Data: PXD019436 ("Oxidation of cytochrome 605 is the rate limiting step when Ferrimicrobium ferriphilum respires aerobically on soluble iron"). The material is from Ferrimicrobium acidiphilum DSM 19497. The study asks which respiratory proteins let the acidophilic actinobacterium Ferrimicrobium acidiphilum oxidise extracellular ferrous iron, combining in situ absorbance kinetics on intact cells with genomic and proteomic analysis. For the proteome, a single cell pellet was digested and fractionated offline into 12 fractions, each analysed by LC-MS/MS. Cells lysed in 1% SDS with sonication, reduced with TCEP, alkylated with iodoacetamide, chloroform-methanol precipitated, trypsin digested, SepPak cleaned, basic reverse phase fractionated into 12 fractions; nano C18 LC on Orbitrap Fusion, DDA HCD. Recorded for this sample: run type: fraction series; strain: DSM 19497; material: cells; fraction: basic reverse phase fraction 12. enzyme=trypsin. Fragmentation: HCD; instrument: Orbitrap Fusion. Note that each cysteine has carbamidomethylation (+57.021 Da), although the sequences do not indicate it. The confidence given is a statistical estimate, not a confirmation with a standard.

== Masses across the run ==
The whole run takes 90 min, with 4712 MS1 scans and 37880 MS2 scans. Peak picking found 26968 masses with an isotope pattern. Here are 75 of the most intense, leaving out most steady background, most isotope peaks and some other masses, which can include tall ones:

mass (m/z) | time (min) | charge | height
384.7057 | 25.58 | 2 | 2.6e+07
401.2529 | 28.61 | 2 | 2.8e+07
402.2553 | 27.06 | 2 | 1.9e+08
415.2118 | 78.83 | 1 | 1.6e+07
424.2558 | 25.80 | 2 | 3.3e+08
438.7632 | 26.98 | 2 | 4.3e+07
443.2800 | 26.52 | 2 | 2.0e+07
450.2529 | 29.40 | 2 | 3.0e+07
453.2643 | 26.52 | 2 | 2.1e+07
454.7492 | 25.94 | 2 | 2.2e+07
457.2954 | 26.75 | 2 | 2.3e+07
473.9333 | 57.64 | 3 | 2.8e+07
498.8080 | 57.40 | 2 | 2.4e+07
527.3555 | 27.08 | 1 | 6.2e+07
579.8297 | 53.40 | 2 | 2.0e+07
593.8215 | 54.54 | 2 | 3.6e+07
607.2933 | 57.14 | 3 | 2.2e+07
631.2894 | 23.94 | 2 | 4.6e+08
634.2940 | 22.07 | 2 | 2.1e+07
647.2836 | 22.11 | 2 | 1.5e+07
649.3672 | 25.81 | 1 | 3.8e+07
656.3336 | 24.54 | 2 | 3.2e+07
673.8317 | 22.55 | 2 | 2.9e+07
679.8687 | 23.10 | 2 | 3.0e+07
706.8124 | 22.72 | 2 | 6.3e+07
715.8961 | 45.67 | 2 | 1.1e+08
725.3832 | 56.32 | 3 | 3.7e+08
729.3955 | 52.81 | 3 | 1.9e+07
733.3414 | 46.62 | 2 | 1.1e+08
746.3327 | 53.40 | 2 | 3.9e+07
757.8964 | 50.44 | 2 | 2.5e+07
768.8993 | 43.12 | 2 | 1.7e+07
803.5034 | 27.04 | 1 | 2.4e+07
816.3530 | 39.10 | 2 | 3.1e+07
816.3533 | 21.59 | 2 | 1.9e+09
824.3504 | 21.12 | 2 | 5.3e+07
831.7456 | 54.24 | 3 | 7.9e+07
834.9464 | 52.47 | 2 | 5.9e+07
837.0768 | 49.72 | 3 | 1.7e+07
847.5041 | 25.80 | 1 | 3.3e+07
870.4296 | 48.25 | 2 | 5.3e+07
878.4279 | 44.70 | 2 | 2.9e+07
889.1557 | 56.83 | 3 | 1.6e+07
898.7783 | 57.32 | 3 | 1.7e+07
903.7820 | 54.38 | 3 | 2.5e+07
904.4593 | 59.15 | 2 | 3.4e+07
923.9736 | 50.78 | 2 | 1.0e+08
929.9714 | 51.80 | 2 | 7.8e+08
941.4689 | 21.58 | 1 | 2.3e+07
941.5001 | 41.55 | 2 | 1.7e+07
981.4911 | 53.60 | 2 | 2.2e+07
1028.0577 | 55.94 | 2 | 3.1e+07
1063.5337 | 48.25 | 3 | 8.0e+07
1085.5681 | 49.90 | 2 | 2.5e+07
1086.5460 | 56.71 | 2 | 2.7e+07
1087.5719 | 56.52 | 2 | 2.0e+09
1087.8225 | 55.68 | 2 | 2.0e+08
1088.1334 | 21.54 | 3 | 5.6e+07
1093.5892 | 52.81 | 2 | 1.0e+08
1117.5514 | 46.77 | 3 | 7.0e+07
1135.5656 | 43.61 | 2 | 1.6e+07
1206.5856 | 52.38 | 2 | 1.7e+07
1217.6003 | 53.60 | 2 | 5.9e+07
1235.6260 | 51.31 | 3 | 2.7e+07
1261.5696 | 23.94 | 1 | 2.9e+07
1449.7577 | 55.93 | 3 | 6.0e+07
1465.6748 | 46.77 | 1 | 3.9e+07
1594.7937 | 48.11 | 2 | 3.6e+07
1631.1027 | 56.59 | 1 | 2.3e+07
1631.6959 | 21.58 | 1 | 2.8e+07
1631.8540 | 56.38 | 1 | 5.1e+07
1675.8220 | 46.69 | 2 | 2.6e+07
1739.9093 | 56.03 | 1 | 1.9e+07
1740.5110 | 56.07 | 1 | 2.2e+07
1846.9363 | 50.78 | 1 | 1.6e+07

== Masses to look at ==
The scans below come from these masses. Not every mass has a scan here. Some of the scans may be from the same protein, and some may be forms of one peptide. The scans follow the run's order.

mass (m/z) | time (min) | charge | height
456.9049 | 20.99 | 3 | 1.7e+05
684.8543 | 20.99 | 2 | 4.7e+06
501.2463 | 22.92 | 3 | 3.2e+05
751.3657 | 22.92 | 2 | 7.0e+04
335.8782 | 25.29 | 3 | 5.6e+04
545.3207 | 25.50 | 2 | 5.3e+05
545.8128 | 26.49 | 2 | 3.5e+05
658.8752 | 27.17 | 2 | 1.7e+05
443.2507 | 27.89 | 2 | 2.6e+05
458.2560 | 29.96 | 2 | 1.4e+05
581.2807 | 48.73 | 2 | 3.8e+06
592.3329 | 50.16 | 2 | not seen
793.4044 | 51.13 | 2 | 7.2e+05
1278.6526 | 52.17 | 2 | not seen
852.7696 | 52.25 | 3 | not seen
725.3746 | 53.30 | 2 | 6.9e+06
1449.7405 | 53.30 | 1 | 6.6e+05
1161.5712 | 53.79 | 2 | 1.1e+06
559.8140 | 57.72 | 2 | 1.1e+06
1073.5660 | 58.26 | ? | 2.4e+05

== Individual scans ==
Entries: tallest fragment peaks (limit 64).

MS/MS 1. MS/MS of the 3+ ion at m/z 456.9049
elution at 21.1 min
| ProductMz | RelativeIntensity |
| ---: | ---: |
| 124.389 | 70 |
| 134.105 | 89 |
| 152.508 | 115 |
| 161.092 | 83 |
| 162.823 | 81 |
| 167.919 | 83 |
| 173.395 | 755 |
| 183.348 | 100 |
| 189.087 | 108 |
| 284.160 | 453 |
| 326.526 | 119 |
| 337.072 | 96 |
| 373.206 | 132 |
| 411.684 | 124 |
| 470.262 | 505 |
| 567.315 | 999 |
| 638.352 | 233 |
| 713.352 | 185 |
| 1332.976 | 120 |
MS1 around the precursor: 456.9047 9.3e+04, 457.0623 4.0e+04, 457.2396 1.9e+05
Match: TSIAAEASAPPPEK [highly likely, 90%]
Peak annotations:
567.315  y5
470.262  y4
284.160  y5^2+
638.352  y6
713.352  b8-18
373.206  b4
189.087  b2
161.092  a2

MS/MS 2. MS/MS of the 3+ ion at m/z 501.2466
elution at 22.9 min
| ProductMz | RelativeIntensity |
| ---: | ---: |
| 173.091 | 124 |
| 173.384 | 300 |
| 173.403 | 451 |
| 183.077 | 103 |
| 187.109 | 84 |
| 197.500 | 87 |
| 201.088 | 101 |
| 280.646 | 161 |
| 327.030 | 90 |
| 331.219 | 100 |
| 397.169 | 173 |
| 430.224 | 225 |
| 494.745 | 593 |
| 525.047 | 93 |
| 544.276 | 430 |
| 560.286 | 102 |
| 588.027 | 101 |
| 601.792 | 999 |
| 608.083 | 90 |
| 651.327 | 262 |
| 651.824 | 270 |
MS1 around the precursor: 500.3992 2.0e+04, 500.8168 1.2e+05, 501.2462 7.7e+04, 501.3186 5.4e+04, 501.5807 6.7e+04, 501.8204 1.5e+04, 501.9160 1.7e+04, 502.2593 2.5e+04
Match: EAVDVQ[Deamidated]IADGGDRR [almost certain, 99%]
Peak annotations:
601.792  y11^2+
494.745  y9^2+
544.276  y10^2+
651.824  y12^2+ isotope
651.327  y12^2+
430.224  y8^2+
397.169  b4-18
280.646  y5^2+
173.091  a2
183.077  b2-18
560.286  y5
201.088  b2
331.219  y2

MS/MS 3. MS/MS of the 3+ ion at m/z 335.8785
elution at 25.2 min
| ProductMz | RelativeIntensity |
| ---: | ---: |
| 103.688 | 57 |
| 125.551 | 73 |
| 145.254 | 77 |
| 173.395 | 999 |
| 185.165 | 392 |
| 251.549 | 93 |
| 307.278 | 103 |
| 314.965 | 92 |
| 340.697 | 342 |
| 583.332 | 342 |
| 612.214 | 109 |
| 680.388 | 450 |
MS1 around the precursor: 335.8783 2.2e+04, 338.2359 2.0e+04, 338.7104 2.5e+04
Match: LVIPGTHIR [more likely than not, 80%]
Peak annotations:
680.388  y6
185.165  a2
583.332  y5
340.697  y6^2+

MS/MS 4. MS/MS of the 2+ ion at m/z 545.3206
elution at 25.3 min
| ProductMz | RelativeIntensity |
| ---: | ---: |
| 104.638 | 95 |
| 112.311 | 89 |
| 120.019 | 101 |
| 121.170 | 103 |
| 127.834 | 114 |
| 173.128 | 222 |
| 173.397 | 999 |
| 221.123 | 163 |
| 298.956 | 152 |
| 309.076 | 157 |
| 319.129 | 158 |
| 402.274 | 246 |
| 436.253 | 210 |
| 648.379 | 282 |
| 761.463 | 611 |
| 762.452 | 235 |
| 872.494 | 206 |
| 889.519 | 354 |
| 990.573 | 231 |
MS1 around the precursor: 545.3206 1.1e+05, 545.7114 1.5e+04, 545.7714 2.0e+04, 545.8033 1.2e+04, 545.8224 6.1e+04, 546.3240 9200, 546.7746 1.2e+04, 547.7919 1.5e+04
Match: VTQLM[Oxidation]VGVVK [almost certain, 99%]
Peak annotations:
761.463  y7
889.519  y8
648.379  y6
402.274  y4
990.573  y9
173.128  a2
872.494  y8-17

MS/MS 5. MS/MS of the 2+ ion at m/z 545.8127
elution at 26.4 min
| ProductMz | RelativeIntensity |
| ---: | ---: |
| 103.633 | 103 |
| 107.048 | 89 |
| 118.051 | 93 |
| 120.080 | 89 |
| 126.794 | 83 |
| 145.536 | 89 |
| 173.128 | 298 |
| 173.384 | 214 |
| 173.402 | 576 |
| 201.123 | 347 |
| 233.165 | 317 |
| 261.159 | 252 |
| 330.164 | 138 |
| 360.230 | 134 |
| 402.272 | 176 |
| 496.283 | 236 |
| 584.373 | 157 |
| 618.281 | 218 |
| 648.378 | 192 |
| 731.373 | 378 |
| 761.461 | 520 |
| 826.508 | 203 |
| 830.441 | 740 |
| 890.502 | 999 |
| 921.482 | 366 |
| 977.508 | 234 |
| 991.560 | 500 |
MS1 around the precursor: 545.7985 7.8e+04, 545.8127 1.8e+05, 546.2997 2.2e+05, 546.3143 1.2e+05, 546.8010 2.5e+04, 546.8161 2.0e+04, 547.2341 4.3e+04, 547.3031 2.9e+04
Against scan 4, the neutral mass is about 0.98 Da heavier. Recurring here: scan 4's y4, y6 and y7. Moved by the same mass: scan 4's y8 to 890.502, y9 to 991.560.
Match: VTQ[Deamidated]LM[Oxidation]VGVVK [almost certain, 99%]
Peak annotations:
890.502  y8
761.461  y7
991.560  y9
201.123  b2
173.128  a2
496.283  y9^2+
826.508  y8-64
648.378  y6
402.272  y4
584.373  y6-64
330.164  b3

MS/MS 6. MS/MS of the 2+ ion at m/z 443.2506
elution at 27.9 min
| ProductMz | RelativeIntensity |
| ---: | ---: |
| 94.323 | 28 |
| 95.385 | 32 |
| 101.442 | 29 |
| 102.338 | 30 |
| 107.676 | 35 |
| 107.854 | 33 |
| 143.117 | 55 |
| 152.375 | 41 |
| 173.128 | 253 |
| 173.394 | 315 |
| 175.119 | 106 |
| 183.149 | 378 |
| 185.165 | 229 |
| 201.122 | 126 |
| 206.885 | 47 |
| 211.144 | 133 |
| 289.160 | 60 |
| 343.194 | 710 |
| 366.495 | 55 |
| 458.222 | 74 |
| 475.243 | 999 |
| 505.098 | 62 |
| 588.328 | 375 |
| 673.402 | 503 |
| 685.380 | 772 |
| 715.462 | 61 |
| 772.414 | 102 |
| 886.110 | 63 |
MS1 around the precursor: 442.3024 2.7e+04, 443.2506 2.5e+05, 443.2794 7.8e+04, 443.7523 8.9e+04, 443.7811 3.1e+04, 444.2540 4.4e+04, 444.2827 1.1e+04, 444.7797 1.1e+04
Match: LSPIWNR [almost certain, 99%]
Peak annotations:
475.243  y3
685.380  y5
343.194  y5^2+
183.149  int. PI-28
588.328  y4
173.128  a2
211.144  int. PI
201.122  b2
175.119  y1
772.414  y6
458.222  y3-17
289.160  y2

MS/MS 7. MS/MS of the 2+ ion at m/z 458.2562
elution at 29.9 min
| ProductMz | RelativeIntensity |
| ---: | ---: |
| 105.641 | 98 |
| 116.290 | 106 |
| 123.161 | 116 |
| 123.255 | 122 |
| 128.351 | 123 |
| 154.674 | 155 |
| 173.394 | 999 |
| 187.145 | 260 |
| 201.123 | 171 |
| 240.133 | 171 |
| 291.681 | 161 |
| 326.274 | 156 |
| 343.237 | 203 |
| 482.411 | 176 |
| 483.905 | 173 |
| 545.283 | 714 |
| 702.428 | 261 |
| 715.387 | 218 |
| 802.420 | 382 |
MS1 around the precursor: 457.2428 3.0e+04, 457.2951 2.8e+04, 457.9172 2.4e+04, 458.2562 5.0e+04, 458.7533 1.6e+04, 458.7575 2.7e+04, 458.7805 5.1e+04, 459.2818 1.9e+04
Match: ISGIPWSR [highly likely, 90%]
Peak annotations:
545.283  y4
802.420  y7
715.387  y6
240.133  b3-18
201.123  b2

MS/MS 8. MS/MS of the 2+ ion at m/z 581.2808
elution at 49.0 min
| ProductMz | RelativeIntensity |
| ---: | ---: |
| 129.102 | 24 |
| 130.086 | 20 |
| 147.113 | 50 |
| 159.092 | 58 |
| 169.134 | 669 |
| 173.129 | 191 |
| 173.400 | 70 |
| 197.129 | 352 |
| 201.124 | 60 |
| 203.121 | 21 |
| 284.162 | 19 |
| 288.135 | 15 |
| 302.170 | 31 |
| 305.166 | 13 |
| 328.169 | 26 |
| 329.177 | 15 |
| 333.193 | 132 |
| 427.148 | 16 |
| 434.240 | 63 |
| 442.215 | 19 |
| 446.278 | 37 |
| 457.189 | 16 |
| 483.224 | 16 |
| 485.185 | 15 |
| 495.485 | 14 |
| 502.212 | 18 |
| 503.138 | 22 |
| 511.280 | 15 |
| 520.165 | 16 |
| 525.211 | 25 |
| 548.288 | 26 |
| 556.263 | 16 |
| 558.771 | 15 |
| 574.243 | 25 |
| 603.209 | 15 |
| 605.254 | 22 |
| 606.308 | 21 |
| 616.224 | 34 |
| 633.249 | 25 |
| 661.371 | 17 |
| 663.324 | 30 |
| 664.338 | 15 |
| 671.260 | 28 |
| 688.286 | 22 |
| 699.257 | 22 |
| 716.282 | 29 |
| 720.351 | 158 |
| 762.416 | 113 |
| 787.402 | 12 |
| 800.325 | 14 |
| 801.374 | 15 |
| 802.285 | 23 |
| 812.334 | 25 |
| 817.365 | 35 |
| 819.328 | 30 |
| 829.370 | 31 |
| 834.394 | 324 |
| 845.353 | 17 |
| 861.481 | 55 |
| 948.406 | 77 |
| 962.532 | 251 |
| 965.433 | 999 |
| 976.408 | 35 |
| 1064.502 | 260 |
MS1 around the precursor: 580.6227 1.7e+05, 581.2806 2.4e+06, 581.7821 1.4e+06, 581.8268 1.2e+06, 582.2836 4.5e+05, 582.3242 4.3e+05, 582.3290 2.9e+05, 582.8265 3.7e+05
Match: not identified

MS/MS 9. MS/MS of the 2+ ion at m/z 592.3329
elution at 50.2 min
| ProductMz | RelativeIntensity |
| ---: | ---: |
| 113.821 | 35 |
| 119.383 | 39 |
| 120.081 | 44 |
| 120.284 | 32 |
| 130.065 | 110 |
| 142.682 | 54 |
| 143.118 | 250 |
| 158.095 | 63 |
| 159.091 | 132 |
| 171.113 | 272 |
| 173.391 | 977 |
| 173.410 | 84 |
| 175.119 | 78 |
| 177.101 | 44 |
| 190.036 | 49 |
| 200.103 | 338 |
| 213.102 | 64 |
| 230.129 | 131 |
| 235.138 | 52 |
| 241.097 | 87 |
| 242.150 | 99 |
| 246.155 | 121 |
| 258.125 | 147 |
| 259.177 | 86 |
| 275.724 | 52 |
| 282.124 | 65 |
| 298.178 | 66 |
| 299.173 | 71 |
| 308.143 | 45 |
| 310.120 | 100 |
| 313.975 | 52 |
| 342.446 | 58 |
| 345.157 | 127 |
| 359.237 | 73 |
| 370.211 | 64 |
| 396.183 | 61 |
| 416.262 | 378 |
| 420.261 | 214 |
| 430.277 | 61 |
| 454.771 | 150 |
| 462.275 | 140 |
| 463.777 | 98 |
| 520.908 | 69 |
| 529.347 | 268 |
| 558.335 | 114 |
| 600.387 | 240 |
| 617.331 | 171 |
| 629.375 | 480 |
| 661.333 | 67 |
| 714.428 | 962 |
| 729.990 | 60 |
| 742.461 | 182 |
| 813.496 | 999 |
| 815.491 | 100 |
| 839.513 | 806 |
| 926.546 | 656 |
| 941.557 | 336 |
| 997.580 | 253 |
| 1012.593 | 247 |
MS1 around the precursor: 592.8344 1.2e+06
Match: WASPIAQVGVR [almost certain, 99%]
Peak annotations:
839.513  y8
926.546  y9
629.375  y6
997.580  y10
420.261  y8^2+
742.461  y7
454.771  y9-18^2+
258.125  b2
159.091  Imm-W
230.129  a2
345.157  b3
558.335  y5
463.777  y9^2+
175.119  y1
299.173  int. AQV
298.178  int. SPI
158.095  y1-17
430.277  y4

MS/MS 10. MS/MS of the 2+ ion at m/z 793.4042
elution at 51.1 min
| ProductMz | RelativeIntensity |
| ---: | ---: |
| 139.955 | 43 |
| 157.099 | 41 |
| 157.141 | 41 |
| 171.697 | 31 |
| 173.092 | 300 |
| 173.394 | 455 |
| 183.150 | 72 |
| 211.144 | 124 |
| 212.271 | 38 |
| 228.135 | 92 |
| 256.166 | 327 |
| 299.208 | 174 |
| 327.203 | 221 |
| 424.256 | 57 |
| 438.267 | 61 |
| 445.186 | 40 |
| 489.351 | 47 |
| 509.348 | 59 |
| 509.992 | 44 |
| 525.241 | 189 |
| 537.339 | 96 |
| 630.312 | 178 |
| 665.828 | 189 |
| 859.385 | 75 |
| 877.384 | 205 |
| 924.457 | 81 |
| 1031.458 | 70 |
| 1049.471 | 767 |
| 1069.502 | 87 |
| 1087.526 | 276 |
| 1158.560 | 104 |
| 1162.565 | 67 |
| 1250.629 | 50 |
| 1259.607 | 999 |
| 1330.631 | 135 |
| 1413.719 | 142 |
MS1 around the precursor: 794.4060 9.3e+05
Match: VGVAPLPTFSGHSYPG [highly likely, 90%]
Peak annotations:
1259.607  y12
1049.471  y10
256.166  b3
173.092  y2
327.203  b4
665.828  y13^2+
525.241  y10^2+
630.312  y12^2+
299.208  a4
1413.719  b14
1330.631  y13
211.144  int. PL
537.339  b6
228.135  int. GVA
183.150  int. PL-28
1031.458  y10-18
1162.565  y11
509.348  a6
424.256  b5
157.099  b2
445.186  int. GHSY

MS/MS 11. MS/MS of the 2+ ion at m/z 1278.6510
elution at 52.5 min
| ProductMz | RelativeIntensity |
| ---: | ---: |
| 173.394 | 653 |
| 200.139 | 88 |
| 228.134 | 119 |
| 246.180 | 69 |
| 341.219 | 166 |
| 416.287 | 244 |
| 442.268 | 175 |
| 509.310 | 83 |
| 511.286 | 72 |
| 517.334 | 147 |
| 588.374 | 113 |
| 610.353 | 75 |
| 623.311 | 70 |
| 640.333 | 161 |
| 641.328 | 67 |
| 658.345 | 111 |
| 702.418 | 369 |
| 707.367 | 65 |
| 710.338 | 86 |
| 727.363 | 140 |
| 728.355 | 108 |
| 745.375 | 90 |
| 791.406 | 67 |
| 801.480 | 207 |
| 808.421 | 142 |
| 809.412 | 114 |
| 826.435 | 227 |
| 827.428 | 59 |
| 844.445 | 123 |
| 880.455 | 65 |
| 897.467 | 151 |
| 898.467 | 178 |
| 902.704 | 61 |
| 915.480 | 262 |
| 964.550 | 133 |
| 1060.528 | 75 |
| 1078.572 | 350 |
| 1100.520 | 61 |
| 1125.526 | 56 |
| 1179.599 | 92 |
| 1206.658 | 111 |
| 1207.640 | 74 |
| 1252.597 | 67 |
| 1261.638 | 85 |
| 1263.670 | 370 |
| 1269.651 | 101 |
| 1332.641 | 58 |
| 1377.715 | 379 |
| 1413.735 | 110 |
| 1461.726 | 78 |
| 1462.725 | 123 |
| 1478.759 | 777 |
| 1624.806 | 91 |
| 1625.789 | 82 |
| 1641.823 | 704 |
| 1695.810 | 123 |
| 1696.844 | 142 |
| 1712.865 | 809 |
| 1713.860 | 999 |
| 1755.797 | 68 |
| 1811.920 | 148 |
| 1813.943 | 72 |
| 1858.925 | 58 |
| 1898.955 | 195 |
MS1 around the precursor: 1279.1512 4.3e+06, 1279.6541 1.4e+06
Match: NLLTSESVAYTNGQNYVNATGLVK [almost certain, 99%]
Peak annotations:
1713.860  y16 isotope
1712.865  y16
1478.759  y14
1641.823  y15
1377.715  y13
1263.670  y12
702.418  y7
915.480  b9
416.287  y4
826.435  b8-18
801.480  y8
1898.955  y18
898.467  b9-17
442.268  b4
341.219  b3
640.333  b6-18
897.467  b9-18
1811.920  y17
517.334  y5
727.363  b7-18
964.550  y9
844.445  b8
1462.725  y14-17 isotope
228.134  b2
588.374  y6
658.345  b6
1206.658  y11
728.355  b7-17
1269.651  precursor-18^2+
1179.599  b11
1624.806  y15-17
745.375  b7
200.139  a2
1461.726  y14-17
1060.528  b10-18
511.286  b5-18
246.180  y2
1755.797  b16
827.428  b8-17
1332.641  b13-18

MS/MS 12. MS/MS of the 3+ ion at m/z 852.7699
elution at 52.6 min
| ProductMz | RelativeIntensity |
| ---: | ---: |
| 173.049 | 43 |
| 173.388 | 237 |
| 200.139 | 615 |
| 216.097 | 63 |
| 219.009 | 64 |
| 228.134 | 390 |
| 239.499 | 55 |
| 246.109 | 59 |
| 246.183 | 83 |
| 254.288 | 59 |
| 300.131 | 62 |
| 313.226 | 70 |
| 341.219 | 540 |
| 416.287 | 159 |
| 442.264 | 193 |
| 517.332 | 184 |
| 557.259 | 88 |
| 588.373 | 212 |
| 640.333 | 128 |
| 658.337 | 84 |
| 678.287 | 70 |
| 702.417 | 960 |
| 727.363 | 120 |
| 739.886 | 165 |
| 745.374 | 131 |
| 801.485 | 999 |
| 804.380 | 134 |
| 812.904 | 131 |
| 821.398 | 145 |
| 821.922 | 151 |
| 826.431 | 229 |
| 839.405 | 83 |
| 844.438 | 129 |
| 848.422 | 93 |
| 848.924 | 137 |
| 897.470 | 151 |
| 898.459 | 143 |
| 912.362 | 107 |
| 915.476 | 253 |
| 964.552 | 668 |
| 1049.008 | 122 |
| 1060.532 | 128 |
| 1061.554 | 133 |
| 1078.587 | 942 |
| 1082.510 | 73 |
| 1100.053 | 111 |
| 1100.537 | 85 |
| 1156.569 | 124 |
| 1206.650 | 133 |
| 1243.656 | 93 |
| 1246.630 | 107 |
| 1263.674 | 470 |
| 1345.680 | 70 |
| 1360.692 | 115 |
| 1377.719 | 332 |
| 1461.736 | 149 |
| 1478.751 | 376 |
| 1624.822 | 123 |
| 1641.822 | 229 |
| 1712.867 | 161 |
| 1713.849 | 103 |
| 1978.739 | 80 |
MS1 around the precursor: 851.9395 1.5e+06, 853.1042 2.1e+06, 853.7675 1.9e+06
Same neutral mass as scan 11, in a different charge state and at about the same time. The peaks in common include that scan's y8, y9, y11, y12, y13, y14, y15 and y16.
Match: NLLTSESVAYTNGQNYVNATGLVK [almost certain, 99%]
Peak annotations:
801.485  y8
702.417  y7
1078.587  y10
964.552  y9
200.139  a2
341.219  b3
1263.674  y12
228.134  b2
1478.751  y14
1377.719  y13
915.476  b9
1641.822  y15
826.431  b8-18
588.373  y6
442.264  b4
517.332  y5
739.886  y14^2+
1712.867  y16
416.287  y4
897.470  b9-18
1461.736  y14-17
898.459  b9-17
848.924  y16-17^2+ isotope
1061.554  y10-17
1206.650  y11
812.904  y15-17^2+
745.374  b7
844.438  b8
1060.532  b10-18
640.333  b6-18
1156.569  y22-17^2+
1624.822  y15-17
1049.008  y20-18^2+
727.363  b7-18
1360.692  y13-17
1246.630  y12-17
848.422  y16-17^2+
658.337  b6
246.183  y2
313.226  a3
216.097  int. TN
300.131  int. NGQ

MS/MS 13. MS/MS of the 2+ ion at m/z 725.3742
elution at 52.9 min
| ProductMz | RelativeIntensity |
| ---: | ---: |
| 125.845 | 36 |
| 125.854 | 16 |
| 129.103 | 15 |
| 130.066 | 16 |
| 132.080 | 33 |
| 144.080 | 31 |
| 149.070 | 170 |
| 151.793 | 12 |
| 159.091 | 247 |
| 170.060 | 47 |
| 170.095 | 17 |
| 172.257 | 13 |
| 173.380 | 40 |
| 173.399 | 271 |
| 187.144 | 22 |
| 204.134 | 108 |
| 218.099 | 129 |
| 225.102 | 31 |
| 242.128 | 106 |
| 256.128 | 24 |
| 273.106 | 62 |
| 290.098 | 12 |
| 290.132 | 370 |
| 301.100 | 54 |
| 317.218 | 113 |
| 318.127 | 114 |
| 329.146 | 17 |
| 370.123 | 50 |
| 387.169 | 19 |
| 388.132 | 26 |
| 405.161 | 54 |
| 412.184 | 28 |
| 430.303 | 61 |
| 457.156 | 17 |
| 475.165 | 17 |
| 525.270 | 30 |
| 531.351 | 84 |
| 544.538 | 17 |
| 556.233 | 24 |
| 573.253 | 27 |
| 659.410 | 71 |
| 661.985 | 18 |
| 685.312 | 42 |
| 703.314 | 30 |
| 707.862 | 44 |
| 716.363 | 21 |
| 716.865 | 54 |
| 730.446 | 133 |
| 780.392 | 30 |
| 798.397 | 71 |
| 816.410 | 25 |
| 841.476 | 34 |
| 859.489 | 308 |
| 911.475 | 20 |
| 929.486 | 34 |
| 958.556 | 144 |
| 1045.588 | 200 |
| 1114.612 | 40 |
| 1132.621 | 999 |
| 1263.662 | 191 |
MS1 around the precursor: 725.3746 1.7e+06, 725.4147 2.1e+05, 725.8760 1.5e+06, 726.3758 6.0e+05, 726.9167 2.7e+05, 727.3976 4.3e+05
Match: WMSSVQ[Deamidated]AQTILGK [almost certain, 99%]
Peak annotations:
1132.621  y11
290.132  a2
859.489  y8
159.091  Imm-W
1045.588  y10
1263.662  y12
958.556  y9
730.446  y7
318.127  b2
317.218  y3
204.134  y2
531.351  y5
659.410  y6
430.303  y4
405.161  b3
716.865  precursor-17^2+
1114.612  y11-18
841.476  y8-18
573.253  b5-18
716.363  precursor-18^2+
329.146  int. Q[Deamidated]AQ
129.103  y1-18

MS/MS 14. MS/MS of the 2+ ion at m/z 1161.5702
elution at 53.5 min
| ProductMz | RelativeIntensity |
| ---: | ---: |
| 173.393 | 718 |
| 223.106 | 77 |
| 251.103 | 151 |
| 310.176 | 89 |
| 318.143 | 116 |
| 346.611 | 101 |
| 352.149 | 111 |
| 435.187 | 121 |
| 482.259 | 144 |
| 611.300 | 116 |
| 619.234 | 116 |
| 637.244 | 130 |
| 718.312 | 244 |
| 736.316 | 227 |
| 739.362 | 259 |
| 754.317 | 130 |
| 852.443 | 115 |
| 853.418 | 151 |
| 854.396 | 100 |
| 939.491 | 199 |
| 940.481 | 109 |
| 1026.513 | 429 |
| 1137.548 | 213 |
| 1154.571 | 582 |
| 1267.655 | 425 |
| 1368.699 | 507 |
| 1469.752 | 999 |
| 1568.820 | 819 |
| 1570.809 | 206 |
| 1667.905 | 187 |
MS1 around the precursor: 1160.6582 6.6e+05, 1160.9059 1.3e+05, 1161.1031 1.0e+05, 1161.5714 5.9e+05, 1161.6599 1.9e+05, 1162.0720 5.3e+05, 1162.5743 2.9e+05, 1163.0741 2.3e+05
Match: SYTTDSVVTTLQSSLQQ[Deamidated]TAYK [highly likely, 90%]; alternatively SYTTDSVVTTLQSSLQ[Deamidated]QTAYK [less likely, 5%]
Localization is not certain.
Peak annotations, assuming the first:
1469.752  y13
1568.820  y14
1154.571  y10
1368.699  y12
1026.513  y9
1267.655  y11
739.362  y6
736.316  b7-18
1137.548  y10-17
939.491  y8
1667.905  y15
251.103  b2
482.259  y4
637.244  b6-18
754.317  b7
435.187  b4-18
611.300  y5
852.443  y7
352.149  b3
310.176  y2
223.106  a2

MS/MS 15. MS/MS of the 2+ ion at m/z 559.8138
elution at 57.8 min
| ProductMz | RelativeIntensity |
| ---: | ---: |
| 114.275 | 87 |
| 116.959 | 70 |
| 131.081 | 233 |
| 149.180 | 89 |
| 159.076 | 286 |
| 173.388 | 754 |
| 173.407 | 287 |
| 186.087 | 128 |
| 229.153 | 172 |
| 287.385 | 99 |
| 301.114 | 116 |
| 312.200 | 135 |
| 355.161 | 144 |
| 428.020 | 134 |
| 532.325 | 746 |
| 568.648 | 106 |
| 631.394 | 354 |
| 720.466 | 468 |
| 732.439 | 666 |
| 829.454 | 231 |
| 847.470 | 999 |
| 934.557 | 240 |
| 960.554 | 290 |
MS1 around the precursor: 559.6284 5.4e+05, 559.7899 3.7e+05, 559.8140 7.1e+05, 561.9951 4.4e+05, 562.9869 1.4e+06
Match: SALDTVFRPL [almost certain, 99%]
Peak annotations:
847.470  y7
532.325  y4
732.439  y6
631.394  y5
960.554  y8
159.076  b2
131.081  a2
829.454  y7-18
229.153  y2

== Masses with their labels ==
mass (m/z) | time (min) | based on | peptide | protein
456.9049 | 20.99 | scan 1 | TSIAAEASAPPPEK | Putative ABC transporter-binding protein (A0A0D8FQH5)
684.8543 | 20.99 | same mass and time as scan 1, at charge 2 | TSIAAEASAPPPEK | Putative ABC transporter-binding protein (A0A0D8FQH5)
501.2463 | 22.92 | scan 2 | EAVDVQ[Deamidated]IADGGDRR | hemB
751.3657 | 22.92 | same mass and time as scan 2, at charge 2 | EAVDVQ[Deamidated]IADGGDRR | hemB
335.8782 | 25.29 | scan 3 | LVIPGTHIR (uncertain) | mreC, if the peptide is right
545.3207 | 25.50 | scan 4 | VTQLM[Oxidation]VGVVK | pbpA
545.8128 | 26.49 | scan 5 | VTQ[Deamidated]LM[Oxidation]VGVVK | pbpA
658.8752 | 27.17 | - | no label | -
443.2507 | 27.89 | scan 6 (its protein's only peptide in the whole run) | LSPIWNR | Uncharacterized protein (A0A0D8FSQ8) (rests on one peptide)
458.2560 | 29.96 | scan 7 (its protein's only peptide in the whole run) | ISGIPWSR | mshD1 (rests on one peptide)
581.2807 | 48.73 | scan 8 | no label | -
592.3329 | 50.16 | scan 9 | WASPIAQVGVR | Putative ABC transporter-binding protein (A0A0D8FQH5)
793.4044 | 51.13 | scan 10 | VGVAPLPTFSGHSYPG | Putative ABC transporter-binding protein (A0A0D8FQH5)
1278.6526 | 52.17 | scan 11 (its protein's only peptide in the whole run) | NLLTSESVAYTNGQNYVNATGLVK | epsG (rests on one peptide)
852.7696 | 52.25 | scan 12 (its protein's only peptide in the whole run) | NLLTSESVAYTNGQNYVNATGLVK | epsG (rests on one peptide)
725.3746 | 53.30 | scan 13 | WMSSVQ[Deamidated]AQTILGK | Putative ABC transporter-binding protein (A0A0D8FQH5)
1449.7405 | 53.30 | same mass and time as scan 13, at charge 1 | WMSSVQ[Deamidated]AQTILGK | Putative ABC transporter-binding protein (A0A0D8FQH5)
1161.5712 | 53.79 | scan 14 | SYTTDSVVTTLQSSLQQ[Deamidated]TAYK (site uncertain) | pbpA
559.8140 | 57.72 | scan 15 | SALDTVFRPL | mreC
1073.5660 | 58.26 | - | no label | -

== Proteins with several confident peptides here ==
- Scans 1, 9, 10 and 13: 4 peptides of Putative ABC transporter-binding protein (FEAC_27220, A0A0D8FQH5). These scans cover residues 55-65, 308-323, 350-362 and 375-388 of its 445 residues.
- Scans 4, 5 and 14: 2 peptides of Penicillin-binding protein A (pbpA, A0A0D8FUB7). These scans cover residues 126-146 and 393-402 of its 490 residues.